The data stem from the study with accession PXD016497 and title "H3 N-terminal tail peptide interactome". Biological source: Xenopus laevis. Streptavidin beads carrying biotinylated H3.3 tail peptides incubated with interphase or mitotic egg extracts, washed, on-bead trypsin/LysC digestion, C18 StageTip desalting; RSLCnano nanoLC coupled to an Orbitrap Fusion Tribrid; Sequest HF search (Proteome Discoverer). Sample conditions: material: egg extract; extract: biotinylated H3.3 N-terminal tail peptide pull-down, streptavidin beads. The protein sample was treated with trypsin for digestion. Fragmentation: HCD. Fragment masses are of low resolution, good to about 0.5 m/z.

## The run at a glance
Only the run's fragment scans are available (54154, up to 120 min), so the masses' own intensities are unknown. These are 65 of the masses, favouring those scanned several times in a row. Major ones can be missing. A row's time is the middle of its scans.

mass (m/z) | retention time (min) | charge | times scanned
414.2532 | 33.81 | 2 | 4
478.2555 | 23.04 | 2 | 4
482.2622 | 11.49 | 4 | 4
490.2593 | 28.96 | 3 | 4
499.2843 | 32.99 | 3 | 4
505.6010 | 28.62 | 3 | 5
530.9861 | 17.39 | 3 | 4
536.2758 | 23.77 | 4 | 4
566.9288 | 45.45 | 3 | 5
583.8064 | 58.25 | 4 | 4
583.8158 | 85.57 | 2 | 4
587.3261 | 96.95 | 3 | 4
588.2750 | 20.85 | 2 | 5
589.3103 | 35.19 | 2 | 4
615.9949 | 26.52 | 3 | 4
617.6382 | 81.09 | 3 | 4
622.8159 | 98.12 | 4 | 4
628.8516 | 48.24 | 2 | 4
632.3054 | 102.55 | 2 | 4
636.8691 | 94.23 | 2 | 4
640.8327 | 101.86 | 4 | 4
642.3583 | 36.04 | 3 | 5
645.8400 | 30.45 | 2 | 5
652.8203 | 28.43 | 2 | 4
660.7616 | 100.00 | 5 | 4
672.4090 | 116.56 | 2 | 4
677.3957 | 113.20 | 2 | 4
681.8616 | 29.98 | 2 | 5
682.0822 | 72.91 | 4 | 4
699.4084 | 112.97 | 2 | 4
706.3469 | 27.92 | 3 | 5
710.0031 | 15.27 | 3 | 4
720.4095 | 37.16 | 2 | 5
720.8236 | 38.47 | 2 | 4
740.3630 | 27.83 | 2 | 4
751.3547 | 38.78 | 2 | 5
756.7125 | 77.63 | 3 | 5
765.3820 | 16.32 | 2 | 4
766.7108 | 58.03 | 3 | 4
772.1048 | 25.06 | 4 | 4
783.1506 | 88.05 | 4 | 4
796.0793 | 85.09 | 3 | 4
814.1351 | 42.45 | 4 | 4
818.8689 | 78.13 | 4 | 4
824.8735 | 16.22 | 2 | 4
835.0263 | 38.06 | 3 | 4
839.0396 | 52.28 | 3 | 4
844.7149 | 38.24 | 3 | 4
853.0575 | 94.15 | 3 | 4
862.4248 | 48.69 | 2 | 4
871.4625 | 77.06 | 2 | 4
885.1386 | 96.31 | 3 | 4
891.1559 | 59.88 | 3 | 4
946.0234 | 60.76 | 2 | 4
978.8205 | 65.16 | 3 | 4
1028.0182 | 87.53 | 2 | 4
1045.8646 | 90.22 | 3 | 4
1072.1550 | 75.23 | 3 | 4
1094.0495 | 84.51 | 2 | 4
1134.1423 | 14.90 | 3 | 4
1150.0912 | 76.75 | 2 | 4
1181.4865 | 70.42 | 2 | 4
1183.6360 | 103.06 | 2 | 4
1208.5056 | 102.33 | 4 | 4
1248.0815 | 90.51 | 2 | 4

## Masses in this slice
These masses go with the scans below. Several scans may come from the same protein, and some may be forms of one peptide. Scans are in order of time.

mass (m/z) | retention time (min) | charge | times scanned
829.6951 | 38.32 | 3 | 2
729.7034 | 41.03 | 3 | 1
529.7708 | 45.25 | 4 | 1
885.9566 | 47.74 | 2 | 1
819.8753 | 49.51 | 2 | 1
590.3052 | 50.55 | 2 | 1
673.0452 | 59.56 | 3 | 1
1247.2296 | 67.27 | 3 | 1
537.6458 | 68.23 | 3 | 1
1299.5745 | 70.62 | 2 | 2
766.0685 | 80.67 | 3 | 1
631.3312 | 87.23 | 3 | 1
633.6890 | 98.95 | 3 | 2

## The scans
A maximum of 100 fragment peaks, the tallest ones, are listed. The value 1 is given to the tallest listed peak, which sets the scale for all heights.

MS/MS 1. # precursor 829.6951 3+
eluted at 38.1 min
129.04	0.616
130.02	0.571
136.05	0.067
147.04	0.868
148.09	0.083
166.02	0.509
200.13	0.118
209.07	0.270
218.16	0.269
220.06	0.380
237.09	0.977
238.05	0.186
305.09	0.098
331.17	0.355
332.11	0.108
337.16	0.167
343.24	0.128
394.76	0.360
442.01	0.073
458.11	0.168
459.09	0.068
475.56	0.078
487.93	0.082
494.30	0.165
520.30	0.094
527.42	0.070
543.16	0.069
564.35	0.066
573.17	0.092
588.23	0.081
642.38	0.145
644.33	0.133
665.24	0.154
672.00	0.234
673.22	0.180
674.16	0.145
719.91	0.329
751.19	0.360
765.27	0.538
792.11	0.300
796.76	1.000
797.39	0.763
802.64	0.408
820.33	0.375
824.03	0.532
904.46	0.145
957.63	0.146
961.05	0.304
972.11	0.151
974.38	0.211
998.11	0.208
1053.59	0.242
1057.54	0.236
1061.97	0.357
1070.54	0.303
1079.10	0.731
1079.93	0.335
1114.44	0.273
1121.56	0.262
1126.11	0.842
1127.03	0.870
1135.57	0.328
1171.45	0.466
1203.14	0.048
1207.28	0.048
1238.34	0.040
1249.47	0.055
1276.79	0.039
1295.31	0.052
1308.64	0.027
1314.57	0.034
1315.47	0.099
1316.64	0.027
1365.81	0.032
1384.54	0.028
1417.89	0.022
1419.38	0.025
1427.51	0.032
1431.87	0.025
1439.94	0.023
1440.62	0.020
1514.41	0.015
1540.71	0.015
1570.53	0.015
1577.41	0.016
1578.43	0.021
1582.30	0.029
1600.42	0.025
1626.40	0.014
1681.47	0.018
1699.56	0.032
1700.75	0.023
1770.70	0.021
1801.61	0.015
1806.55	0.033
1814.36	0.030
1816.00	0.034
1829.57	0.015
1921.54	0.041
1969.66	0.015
What each peak is: y(1)+ +K (147.04), y(2)+ +A (218.16), y(6)++ (337.16), b(6)+ (665.24), b(9)+ +ERC (1053.59), b(9)++ (527.42), b(16)+ (1816.00), b(21)++ (1171.45), y(1)-H2O+ (129.04), y(2)-H2O+ (200.13), y(10)+ or b(20)++ (1135.57), p-H2O+++ (824.03)
Peptide candidates:
1) MSCLMVERCGEISFDNPDQNAK | about even, 40%
2) anything else | about even, 60%
Protein: Phosphodiesterase (LOC108716793, A0A8J1KRN4), if the peptide is right

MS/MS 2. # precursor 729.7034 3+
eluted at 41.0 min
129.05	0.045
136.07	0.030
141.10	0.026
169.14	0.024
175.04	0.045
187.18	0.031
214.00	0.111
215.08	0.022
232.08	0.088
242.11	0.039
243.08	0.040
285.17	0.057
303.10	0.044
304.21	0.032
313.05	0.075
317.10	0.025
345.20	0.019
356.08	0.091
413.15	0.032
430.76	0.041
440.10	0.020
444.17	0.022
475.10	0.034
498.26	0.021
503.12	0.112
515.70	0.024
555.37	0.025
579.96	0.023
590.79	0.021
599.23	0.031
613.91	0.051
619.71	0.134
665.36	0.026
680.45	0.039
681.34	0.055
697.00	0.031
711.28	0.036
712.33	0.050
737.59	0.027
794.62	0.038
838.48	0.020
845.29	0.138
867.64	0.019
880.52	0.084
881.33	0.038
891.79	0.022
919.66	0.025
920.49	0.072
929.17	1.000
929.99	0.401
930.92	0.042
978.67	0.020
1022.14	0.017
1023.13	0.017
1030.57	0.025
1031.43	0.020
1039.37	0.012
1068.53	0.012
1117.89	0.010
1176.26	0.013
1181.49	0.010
What each peak is: y(1)+ +R (175.04), y(9)+ (1030.57), y(14)++ (737.59), y(15)++ +N (794.62), y(16)++ +T (845.29), y(18)++ +PA (929.17), y(18)+++ (619.71), y(19)++ +V (978.67), b(3)+ +SGS (232.08), b(3)-H2O+ (214.00), y(17)++ or b(10)-H2O+ (880.52), y(9)+ 13C (1031.43)
Peptide candidates:
1) SGSVPATNLASGDRVVVSGEER | almost certain, 99%
Protein: DNA replication ATP-dependent helicase/nuclease DNA2 (dna2, Q8QHA5)

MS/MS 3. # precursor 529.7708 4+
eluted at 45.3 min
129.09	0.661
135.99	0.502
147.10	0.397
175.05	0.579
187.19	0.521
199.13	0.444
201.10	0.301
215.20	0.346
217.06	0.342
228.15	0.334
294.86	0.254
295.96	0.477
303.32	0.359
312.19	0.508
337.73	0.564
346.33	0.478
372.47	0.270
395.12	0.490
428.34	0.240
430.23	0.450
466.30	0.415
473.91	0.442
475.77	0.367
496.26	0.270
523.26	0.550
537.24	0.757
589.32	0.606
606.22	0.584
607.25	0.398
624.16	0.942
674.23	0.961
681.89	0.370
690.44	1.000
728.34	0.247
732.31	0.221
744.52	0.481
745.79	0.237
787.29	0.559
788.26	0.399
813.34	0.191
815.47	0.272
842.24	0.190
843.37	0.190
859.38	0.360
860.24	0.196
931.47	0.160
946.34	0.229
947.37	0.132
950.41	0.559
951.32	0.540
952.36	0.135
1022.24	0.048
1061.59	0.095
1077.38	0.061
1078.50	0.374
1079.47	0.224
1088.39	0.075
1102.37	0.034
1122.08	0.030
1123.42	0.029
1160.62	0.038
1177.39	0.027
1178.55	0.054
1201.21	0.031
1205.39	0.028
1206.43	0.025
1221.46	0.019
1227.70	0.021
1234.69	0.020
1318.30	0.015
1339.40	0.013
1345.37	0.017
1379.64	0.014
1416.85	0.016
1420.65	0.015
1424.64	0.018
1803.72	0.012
What each peak is: y(1)+ +R (175.05), y(4)+ +SFQ (537.24), y(5)+ +H (674.23), y(5)++ (337.73), y(6)+ +L (787.29), y(7)+ +Y (950.41), y(7)++ (475.77), y(8)+ +Q (1078.50), y(9)+ +V (1177.39), y(9)++ (589.32), y(11)+ +SD (1379.64), y(11)++ (690.44), b(3)+ +TGH (295.96), b(4)+ +V (395.12), b(5)+ +Q (523.26), b(6)+ +T (624.16), y(8)-NH3+ (1061.59), y(9)-NH3+ (1160.62), b(6)-H2O+ (606.22), b(13)-H2O+ (1424.64), immonium Y (135.99), y(8)+ 13C (1079.47)
Peptide candidates:
1) TGHVQTISDVQYLHSFQR | almost certain, 99%
Protein: DNA replication ATP-dependent helicase/nuclease DNA2 (dna2, Q8QHA5)

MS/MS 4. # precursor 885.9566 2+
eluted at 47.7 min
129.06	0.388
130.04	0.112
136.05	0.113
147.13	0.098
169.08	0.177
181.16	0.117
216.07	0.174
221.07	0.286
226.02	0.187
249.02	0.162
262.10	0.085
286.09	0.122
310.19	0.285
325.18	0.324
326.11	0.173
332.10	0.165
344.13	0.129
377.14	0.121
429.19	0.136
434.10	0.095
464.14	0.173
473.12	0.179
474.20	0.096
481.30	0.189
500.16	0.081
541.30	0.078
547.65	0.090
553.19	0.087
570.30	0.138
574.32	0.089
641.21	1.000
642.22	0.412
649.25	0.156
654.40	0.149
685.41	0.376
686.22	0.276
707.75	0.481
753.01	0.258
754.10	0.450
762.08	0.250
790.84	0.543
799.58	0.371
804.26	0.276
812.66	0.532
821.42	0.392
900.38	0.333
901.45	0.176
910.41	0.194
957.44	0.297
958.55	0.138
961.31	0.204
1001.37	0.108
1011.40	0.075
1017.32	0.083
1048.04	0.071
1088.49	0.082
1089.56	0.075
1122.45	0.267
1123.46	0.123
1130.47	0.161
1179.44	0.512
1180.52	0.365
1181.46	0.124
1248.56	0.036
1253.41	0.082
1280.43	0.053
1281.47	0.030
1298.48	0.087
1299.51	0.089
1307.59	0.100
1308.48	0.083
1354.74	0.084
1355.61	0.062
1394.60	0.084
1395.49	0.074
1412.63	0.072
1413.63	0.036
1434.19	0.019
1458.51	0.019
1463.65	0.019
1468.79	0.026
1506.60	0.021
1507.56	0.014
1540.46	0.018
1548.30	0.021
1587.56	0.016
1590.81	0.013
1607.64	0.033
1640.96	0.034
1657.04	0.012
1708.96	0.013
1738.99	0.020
What each peak is: y(1)+ +K (147.13), y(2)+ +Y (310.19), y(3)+ +Y (473.12), y(5)+ +PA (641.21), y(8)+ +GVL (910.41), y(10)+ +PD (1122.45), y(11)+ +G (1179.44), y(12)+ +K (1307.59), y(12)++ (654.40), y(13)+ +S (1394.60), y(14)++ +Q (762.08), b(2)+ +TF (249.02), b(3)+ +Q (377.14), b(4)+ +S (464.14), b(6)+ +KG (649.25), b(10)+ (1017.32), b(11)+ +L (1130.47), b(13)+ +PA (1298.48), b(15)++ +YY (812.66), y(1)-H2O+ (129.06), b(5)-H2O+ (574.32), b(9)-H2O+ (900.38), b(13)-H2O+ (1280.43), b(15)-NH3+ (1607.64), a(2)+ (221.07), immonium Y (136.05), y(5)+ 13C (642.22), b(9)-H2O+ 13C (901.45), y(10)+ 13C (1123.46), y(11)+ 13C (1180.52), b(13)+ 13C (1299.51), y(12)+ 13C (1308.48), y(13)+ 13C (1395.49)
Peptide candidates:
1) TFQSKGPDGVLPAYYK | almost certain, 99%
Protein: Biotin--protein ligase (hlcs.L, A0A1L8HCG6)

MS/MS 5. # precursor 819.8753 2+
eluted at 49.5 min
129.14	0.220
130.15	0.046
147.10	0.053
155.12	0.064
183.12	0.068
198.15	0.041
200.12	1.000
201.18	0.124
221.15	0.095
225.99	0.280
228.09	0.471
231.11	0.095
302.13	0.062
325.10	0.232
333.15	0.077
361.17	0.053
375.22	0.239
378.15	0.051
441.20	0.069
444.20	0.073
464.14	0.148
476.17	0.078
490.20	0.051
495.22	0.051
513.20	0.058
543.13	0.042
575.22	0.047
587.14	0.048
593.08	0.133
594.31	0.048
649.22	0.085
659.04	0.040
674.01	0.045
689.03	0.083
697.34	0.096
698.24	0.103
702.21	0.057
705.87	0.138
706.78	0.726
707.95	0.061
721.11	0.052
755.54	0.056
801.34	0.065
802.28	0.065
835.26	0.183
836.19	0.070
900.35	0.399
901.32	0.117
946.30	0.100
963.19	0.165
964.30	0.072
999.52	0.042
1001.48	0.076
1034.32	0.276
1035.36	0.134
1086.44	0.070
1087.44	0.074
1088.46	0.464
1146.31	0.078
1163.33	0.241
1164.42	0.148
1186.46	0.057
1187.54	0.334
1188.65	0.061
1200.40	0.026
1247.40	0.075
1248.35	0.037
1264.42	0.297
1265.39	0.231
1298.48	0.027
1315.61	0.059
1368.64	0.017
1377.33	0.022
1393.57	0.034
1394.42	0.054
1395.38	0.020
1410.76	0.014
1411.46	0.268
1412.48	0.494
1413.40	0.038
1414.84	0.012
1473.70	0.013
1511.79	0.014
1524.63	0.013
What each peak is: y(1)+ +K (147.10), y(3)+ +DA (333.15), y(4)+ +M (464.14), y(5)+ +E (593.08), y(6)+ +Q (721.11), y(7)+ +N (835.26), y(8)+ +Q (963.19), y(9)+ +A (1034.32), y(10)+ +E (1163.33), y(11)+ +T (1264.42), y(12)+ +F (1411.46), y(12)++ (706.78), y(13)+ +I (1524.63), b(2)+ +NI (228.09), b(3)+ +F (375.22), b(4)+ +T (476.17), y(5)-H2O+ (575.22), y(8)-NH3+ (946.30), y(10)-NH3+ (1146.31), y(11)-NH3+ (1247.40), y(12)-NH3+ (1394.42), y(12)-H2O++ (697.34), b(5)-H2O+ (587.14), b(6)-NH3+ (659.04), b(8)-H2O+ (900.35), a(2)+ or y(2)-H2O+ (200.12), y(7)+ 13C (836.19), y(8)+ 13C (964.30), y(9)+ 13C (1035.36), y(10)+ 13C (1164.42), y(11)-NH3+ 13C (1248.35), y(11)+ 13C (1265.39), y(12)-NH3+ 13C (1395.38)
Peptide candidates:
1) NIFTEAQNQEMDAK | almost certain, 99%
Protein: Sulfotransferase (LOC443682, Q6GN52)

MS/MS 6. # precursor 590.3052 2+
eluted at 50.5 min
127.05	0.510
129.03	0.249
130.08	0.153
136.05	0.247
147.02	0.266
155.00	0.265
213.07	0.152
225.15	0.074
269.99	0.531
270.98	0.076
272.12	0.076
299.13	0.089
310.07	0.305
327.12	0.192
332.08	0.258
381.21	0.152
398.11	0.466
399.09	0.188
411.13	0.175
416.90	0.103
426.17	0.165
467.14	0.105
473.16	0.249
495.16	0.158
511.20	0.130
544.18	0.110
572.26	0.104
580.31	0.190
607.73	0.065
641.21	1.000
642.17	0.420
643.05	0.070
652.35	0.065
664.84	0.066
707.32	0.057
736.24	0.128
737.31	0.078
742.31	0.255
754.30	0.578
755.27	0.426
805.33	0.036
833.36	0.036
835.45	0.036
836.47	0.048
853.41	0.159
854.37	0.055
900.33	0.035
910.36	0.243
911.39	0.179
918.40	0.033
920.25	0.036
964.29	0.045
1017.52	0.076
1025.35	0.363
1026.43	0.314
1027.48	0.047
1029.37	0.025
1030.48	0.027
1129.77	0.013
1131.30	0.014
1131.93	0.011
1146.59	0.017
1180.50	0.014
Relative to scan 4, this peptide measures about 591.30 Da lighter. Shared peaks include that scan's y(1)+, y(2)+, y(3)+, y(5)+ and y(8)+. Moved by the same mass: that scan's b(10)+ to 426.17 (b(5)+ here), b(13)+ to 707.32 (b(8)+ here).
What each peak is: y(1)+ +K (147.02), y(2)+ +Y (310.07), y(3)+ +Y (473.16), y(4)+ +A (544.18), y(5)+ +P (641.21), y(6)+ +L (754.30), y(7)+ +V (853.41), y(8)+ +G (910.36), y(9)+ +D (1025.35), b(2)+ +GP (155.00), b(3)+ +D (269.99), b(4)+ +G (327.12), b(5)+ +V (426.17), b(8)+ +LPA (707.32), y(1)-H2O+ (129.03), y(7)-H2O+ (835.45), y(7)-NH3+ (836.47), a(2)+ (127.05), a(4)+ (299.13), a(6)+ (511.20), immonium Y (136.05), y(5)+ 13C (642.17), y(7)+ 13C (854.37), y(8)+ 13C (911.39)
Peptide candidates:
1) GPDGVLPAYYK | almost certain, 99%
Protein: Biotin--protein ligase (hlcs.L, A0A1L8HCG6)

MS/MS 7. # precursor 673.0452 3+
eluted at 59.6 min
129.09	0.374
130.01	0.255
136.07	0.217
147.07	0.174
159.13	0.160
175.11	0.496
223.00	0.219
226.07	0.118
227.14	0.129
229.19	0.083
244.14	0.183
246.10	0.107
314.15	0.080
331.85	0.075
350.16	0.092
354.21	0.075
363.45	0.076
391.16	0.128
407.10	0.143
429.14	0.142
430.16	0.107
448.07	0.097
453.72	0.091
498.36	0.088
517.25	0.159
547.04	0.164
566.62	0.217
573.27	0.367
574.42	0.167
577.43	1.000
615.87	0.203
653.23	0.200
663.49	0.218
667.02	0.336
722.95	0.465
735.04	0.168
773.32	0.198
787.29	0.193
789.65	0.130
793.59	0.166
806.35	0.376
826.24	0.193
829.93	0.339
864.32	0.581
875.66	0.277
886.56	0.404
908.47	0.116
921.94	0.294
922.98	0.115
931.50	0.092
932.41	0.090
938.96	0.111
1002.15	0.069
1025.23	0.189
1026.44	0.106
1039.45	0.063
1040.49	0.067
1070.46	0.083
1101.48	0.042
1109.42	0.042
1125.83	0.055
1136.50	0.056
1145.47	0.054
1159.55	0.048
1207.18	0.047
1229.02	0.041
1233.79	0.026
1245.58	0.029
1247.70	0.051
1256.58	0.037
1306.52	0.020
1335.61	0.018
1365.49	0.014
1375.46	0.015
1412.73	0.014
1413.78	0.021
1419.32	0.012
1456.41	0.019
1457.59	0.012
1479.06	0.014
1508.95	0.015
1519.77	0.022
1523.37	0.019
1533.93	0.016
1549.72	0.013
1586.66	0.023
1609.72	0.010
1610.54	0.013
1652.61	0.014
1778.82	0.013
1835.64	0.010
What each peak is: y(1)+ +R (175.11), y(2)+ +A (246.10), y(5)+ +TLI (573.27), y(7)+ +VD (787.29), y(10)++ +PLR (577.43), y(14)++ (806.35), b(3)+ +SYR (407.10), b(7)+ (864.32), b(10)++ +PLR (615.87), b(12)++ +VD (722.95), b(13)++ +T (773.32), b(14)++ +L (829.93), b(15)++ +I (886.56), b(16)++ +A (921.94), y(2)-NH3+ (229.19), y(9)-NH3+ (1039.45), y(10)-NH3+ (1136.50), a(2)+ (223.00), p-H2O+++ (667.02), immonium Y (136.07), y(5)+ 13C (574.42)
Peptide candidates:
1) SYRTNIEPLRVDTLIAR | almost certain, 99%
Protein: Biotin--protein ligase (hlcs.L, A0A1L8HCG6)

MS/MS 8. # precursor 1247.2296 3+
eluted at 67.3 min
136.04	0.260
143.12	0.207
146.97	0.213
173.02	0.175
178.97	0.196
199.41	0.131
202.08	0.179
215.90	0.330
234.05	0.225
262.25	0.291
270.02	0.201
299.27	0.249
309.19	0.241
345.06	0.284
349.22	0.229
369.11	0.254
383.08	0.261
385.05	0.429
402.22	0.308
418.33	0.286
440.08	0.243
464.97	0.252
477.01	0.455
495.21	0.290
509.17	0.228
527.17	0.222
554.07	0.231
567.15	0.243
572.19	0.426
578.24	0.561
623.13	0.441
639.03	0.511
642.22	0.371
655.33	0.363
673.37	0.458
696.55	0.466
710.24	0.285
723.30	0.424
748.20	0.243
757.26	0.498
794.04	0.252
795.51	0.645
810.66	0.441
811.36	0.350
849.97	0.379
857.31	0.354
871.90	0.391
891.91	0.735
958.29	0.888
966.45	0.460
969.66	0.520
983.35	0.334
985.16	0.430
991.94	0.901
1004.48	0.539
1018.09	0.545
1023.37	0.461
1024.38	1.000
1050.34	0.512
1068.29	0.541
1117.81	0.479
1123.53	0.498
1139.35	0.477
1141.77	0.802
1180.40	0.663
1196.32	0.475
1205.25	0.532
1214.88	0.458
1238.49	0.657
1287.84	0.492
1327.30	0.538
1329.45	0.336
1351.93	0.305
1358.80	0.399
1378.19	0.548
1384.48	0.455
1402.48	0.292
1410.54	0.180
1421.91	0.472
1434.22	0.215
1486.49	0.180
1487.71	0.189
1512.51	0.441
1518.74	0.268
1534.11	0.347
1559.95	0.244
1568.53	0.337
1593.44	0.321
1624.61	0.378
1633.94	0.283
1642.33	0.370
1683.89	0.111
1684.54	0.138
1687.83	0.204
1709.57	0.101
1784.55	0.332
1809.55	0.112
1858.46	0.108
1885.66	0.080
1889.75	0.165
What each peak is: y(1)+ +K (146.97), y(2)+ +D (262.25), y(3)+ +S (349.22), y(6)+ +SAA (578.24), y(10)+ (966.45), y(11)+ +G (1023.37), y(14)+ +ETM (1384.48), y(15)+ +Q (1512.51), y(29)++ (1534.11), b(3)+ +ETN (345.06), b(3)++ (173.02), b(5)+ +LN (572.19), b(6)+ +T (673.37), b(15)+ (1683.89), b(19)++ (1050.34), b(4)-H2O+ (440.08), b(6)-H2O+ (655.33), b(12)+ or b(24)++ (1358.80)
Peptide candidates:
1) ETNLNTPESRTDPDLTQSVEQETMGTAESSAASDK | highly likely, 90%
Protein: Biotin--protein ligase (hlcs.L, A0A1L8HCG6)

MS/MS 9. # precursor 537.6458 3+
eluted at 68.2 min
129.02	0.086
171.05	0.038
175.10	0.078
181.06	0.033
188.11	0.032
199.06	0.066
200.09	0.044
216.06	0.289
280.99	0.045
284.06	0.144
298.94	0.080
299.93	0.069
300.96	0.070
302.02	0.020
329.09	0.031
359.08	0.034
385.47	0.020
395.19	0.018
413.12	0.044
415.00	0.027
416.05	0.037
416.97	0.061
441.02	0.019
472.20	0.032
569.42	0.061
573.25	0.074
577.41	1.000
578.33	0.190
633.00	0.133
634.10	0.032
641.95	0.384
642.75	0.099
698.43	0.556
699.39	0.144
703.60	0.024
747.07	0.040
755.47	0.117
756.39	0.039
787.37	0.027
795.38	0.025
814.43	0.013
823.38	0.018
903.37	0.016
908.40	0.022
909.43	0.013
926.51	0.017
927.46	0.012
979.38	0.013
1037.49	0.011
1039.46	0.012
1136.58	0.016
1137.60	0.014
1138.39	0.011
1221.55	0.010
Compared with scan 7, the neutral mass is about 406.20 Da lighter. Shared peaks include that scan's y(1)+, y(5)+, y(7)+ and y(10)++.
What each peak is: y(1)+ +R (175.10), y(3)+ +IA (359.08), y(5)+ +TL (573.25), y(7)+ +VD (787.37), y(10)++ +PLR (577.41), y(11)++ +E (641.95), y(12)++ +I (698.43), y(13)++ +N (755.47), b(2)+ +TN (216.06), b(3)+ +I (329.09), y(11)-H2O++ (633.00), b(2)-NH3+ (199.06), a(2)+ (188.11)
Peptide candidates:
1) TNIEPLRVDTLIAR | almost certain, 99%
Protein: Biotin--protein ligase (hlcs.L, A0A1L8HCG6)

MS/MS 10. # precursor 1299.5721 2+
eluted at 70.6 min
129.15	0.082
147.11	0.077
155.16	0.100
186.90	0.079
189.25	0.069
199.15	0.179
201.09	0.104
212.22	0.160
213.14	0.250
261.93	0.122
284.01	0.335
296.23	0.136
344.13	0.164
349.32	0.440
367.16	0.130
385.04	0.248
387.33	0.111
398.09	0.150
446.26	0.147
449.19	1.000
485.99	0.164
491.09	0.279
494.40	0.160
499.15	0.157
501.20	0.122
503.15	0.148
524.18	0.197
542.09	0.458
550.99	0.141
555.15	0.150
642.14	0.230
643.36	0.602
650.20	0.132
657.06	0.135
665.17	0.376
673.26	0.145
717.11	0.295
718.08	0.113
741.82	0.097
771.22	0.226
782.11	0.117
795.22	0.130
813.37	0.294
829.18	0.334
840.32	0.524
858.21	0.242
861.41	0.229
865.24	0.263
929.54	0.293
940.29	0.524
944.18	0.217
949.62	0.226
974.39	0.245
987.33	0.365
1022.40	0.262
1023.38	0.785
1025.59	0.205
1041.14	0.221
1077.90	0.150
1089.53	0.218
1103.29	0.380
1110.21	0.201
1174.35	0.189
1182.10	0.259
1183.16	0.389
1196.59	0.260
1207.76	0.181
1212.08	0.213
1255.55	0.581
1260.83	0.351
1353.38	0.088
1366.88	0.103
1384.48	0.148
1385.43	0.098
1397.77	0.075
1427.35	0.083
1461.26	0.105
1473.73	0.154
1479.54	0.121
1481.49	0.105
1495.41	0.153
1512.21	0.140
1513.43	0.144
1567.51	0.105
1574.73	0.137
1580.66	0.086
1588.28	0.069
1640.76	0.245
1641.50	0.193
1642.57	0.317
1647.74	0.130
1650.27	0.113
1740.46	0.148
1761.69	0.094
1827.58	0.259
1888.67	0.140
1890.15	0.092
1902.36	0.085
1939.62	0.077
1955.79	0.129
Relative to scan 8, this peptide measures about 1141.54 Da lighter. Shared peaks include that scan's y(1)+, y(2)+, y(11)+ and y(14)+. Shifted by that mass: scan 8's b(15)+ to 542.09 (b(5)+ here).
What each peak is: y(1)+ +K (147.11), y(2)+ +D (261.93), y(5)+ +AAS (491.09), y(7)+ +SS (665.17), y(9)+ +AE (865.24), y(11)+ +GT (1023.38), y(13)+ +TM (1255.55), y(14)+ +E (1384.48), y(16)+ +EQ (1641.50), y(18)+ +SV (1827.58), y(19)+ +Q (1955.79), b(5)+ (542.09), b(6)+ +T (643.36), b(7)+ +Q (771.22), b(8)+ +S (858.21), b(5)-H2O+ (524.18), b(8)-H2O+ (840.32), b(9)-NH3+ (940.29), y(14)+ 13C (1385.43)
Peptide candidates:
1) TDPDLTQSVEQETMGTAESSAASDK | almost certain, 99%
Protein: Biotin--protein ligase (hlcs.L, A0A1L8HCG6)

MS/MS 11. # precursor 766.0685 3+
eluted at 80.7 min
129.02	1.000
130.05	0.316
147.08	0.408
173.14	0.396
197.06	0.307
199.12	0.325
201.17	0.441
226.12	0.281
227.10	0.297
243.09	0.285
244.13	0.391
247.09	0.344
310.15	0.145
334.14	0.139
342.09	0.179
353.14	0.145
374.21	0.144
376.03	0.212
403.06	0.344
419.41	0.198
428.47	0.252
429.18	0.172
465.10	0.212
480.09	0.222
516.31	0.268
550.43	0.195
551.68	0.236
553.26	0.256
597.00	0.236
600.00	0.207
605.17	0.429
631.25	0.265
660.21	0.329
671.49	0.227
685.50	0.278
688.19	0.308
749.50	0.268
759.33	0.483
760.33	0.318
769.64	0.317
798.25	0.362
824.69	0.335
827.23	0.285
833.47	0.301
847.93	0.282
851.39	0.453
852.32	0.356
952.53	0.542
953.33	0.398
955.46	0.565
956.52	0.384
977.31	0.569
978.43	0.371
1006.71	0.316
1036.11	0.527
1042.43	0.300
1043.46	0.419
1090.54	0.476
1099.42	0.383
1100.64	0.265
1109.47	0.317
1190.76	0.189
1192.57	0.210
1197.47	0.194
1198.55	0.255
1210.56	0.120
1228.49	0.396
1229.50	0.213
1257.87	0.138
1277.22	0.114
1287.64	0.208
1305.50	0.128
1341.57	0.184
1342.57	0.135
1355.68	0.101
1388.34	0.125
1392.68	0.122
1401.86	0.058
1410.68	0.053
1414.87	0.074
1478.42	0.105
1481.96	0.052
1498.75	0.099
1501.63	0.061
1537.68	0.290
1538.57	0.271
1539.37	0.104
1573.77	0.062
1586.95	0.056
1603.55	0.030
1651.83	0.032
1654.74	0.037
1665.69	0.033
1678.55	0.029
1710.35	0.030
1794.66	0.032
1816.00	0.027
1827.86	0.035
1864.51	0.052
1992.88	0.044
What each peak is: y(1)+ +K (147.08), y(7)+ (851.39), y(8)+ +T (952.53), y(9)+ +F (1099.42), y(9)++ (550.43), y(10)+ +E (1228.49), y(11)+ +L (1341.57), y(11)++ (671.49), y(13)+ +PV (1537.68), y(13)++ (769.64), b(2)+ +KD (244.13), b(7)+ (759.33), b(8)++ +P (429.18), b(9)+ +V (955.46), b(11)+ +LE (1197.47), y(1)-H2O+ (129.02), y(10)-H2O+ (1210.56), b(2)-H2O+ (226.12), b(2)-NH3+ (227.10), y(8)+ 13C (953.33), b(9)+ 13C (956.52), y(10)+ 13C (1229.50), y(11)+ 13C (1342.57), y(13)+ 13C (1538.57)
Peptide candidates:
1) KDPTGFIPVLEFTGENKFEK | almost certain, 99%
Protein: Sulfotransferase (LOC443682, Q6GN52)

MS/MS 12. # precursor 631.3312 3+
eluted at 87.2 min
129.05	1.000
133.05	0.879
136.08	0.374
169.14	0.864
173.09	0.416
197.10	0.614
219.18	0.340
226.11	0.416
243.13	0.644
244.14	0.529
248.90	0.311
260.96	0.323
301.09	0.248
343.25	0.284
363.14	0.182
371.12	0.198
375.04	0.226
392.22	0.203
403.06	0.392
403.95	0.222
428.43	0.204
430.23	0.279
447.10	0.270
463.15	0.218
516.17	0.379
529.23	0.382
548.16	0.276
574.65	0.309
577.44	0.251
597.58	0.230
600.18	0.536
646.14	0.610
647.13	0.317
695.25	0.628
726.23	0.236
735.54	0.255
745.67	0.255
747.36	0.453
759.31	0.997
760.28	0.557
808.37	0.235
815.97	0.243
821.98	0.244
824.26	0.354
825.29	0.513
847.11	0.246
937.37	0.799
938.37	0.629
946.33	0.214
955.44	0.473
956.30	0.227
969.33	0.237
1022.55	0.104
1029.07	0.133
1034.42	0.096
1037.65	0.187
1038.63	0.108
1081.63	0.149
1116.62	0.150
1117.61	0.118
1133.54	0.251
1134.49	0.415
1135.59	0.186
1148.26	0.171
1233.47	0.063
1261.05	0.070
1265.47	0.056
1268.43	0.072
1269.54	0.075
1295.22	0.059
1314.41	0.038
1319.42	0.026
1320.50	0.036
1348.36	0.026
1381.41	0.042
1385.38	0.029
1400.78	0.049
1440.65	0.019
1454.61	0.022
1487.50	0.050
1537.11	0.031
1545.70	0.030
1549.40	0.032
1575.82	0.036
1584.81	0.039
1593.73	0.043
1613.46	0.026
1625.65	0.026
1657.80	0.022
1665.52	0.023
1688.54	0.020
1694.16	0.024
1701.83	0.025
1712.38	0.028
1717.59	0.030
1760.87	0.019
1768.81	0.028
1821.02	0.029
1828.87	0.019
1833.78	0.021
Compared with scan 11, the neutral mass is about 404.21 Da lighter. Shared peaks include scan 11's b(7)+ and b(9)+. Shifted by that mass: that scan's y(7)+ to 447.10 (y(4)+ here), y(8)+ to 548.16 (y(5)+ here), y(9)+ to 695.25 (y(6)+ here), y(10)+ to 824.26 (y(7)+ here), y(11)+ to 937.37 (y(8)+ here).
What each peak is: y(2)+ +NK (260.96), y(4)+ +GE (447.10), y(5)+ +T (548.16), y(6)+ +F (695.25), y(7)+ +E (824.26), y(8)+ +L (937.37), y(10)+ +PV (1133.54), y(13)++ +GFI (726.23), y(15)++ +PT (825.29), b(6)+ (646.14), b(7)+ +I (759.31), b(8)++ +P (428.43), b(9)+ +V (955.44), y(1)-H2O+ (129.05), y(2)-H2O+ (243.13), y(15)-H2O++ (815.97), b(7)-H2O++ (371.12), b(6)+ 13C (647.13), b(7)+ 13C (760.28), b(9)+ 13C (956.30)
Peptide candidates:
1) KDPTGFIPVLEFTGENK | almost certain, 99%
Protein: Sulfotransferase (LOC443682, Q6GN52)

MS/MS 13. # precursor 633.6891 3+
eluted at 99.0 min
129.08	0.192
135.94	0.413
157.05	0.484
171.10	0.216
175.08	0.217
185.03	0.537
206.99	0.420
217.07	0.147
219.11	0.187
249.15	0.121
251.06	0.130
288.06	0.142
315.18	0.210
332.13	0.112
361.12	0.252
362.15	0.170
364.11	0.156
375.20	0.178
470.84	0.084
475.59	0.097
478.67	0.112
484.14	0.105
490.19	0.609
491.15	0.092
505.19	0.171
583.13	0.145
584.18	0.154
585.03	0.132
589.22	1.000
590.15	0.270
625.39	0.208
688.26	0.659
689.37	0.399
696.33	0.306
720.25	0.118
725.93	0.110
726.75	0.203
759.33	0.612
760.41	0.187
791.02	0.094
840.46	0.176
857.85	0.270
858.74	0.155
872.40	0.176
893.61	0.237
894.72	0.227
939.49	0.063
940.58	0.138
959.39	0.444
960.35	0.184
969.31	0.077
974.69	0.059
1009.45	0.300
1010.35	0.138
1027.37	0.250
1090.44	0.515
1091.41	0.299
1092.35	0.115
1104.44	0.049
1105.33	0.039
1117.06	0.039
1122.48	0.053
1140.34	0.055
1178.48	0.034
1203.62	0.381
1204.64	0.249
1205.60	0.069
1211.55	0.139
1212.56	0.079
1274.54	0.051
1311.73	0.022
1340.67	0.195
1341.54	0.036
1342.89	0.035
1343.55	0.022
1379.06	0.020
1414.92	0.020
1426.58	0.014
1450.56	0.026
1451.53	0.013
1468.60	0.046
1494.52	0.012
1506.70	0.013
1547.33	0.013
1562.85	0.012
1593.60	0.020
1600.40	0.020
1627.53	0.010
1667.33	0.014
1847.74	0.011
What each peak is: y(1)+ +R (175.08), y(3)+ +SV (361.12), y(4)+ +E (490.19), y(5)+ +V (589.22), y(6)+ +V (688.26), y(7)+ +A (759.33), y(8)+ +L (872.40), y(9)+ +S (959.39), y(10)+ +M (1090.44), y(11)+ +L (1203.62), y(12)+ +H (1340.67), y(13)+ +Q (1468.60), y(15)++ +FV (857.85), y(16)++ +A (893.61), b(2)+ +IA (185.03), b(3)+ +F (332.13), b(6)+ +VQH (696.33), b(8)++ +LM (470.84), b(9)+ +S (1027.37), b(11)+ +LA (1211.55), y(13)-H2O++ (725.93), b(9)-H2O+ (1009.45), b(9)-H2O++ (505.19), b(10)-H2O+ (1122.48), a(2)+ or y(1)-H2O+ (157.05), y(4)+ 13C (491.15), y(5)+ 13C (590.15), y(7)+ 13C (760.41), y(9)+ 13C (960.35), b(9)-H2O+ 13C (1010.35), y(10)+ 13C (1091.41), y(11)+ 13C (1204.64), b(11)+ 13C (1212.56), y(12)+ 13C (1341.54)
Peptide candidates:
1) IAFVQHLMSLAVVESVR | almost certain, 99%
Protein: Biotin--protein ligase (hlcs.L, A0A1L8HCG6)

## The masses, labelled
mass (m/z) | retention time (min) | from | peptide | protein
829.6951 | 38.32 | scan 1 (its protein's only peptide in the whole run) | MSCLMVERCGEISFDNPDQNAK (only a guess) | Phosphodiesterase (A0A8J1KRN4), if the peptide is right (rests on one peptide)
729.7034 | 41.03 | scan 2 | SGSVPATNLASGDRVVVSGEER | dna2
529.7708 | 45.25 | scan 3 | TGHVQTISDVQYLHSFQR | dna2
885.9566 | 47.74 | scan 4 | TFQSKGPDGVLPAYYK | hlcs.L
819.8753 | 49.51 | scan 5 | NIFTEAQNQEMDAK | Sulfotransferase (Q6GN52)
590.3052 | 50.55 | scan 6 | GPDGVLPAYYK | hlcs.L
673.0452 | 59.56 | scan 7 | SYRTNIEPLRVDTLIAR | hlcs.L
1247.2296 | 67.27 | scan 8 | ETNLNTPESRTDPDLTQSVEQETMGTAESSAASDK | hlcs.L
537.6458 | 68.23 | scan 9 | TNIEPLRVDTLIAR | hlcs.L
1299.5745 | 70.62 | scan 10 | TDPDLTQSVEQETMGTAESSAASDK | hlcs.L
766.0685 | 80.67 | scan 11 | KDPTGFIPVLEFTGENKFEK | Sulfotransferase (Q6GN52)
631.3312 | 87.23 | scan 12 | KDPTGFIPVLEFTGENK | Sulfotransferase (Q6GN52)
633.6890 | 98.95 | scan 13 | IAFVQHLMSLAVVESVR | hlcs.L

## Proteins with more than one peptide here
- Scans 2 and 3: 2 peptides of DNA replication ATP-dependent helicase/nuclease DNA2 (dna2, Q8QHA5). These scans cover residues 487-504 and 506-527 of its 1053 residues.
- Scans 4, 6, 7, 8, 9, 10 and 13: 7 peptides of Biotin--protein ligase (hlcs.L, A0A1L8HCG6). These scans cover residues 189-223, 666-682, 751-767 and 778-793 of its 853 residues.
- Scans 5, 11 and 12: 3 peptides of Sulfotransferase (LOC443682, Q6GN52). These scans cover residues 88-107 and 270-283 of its 304 residues.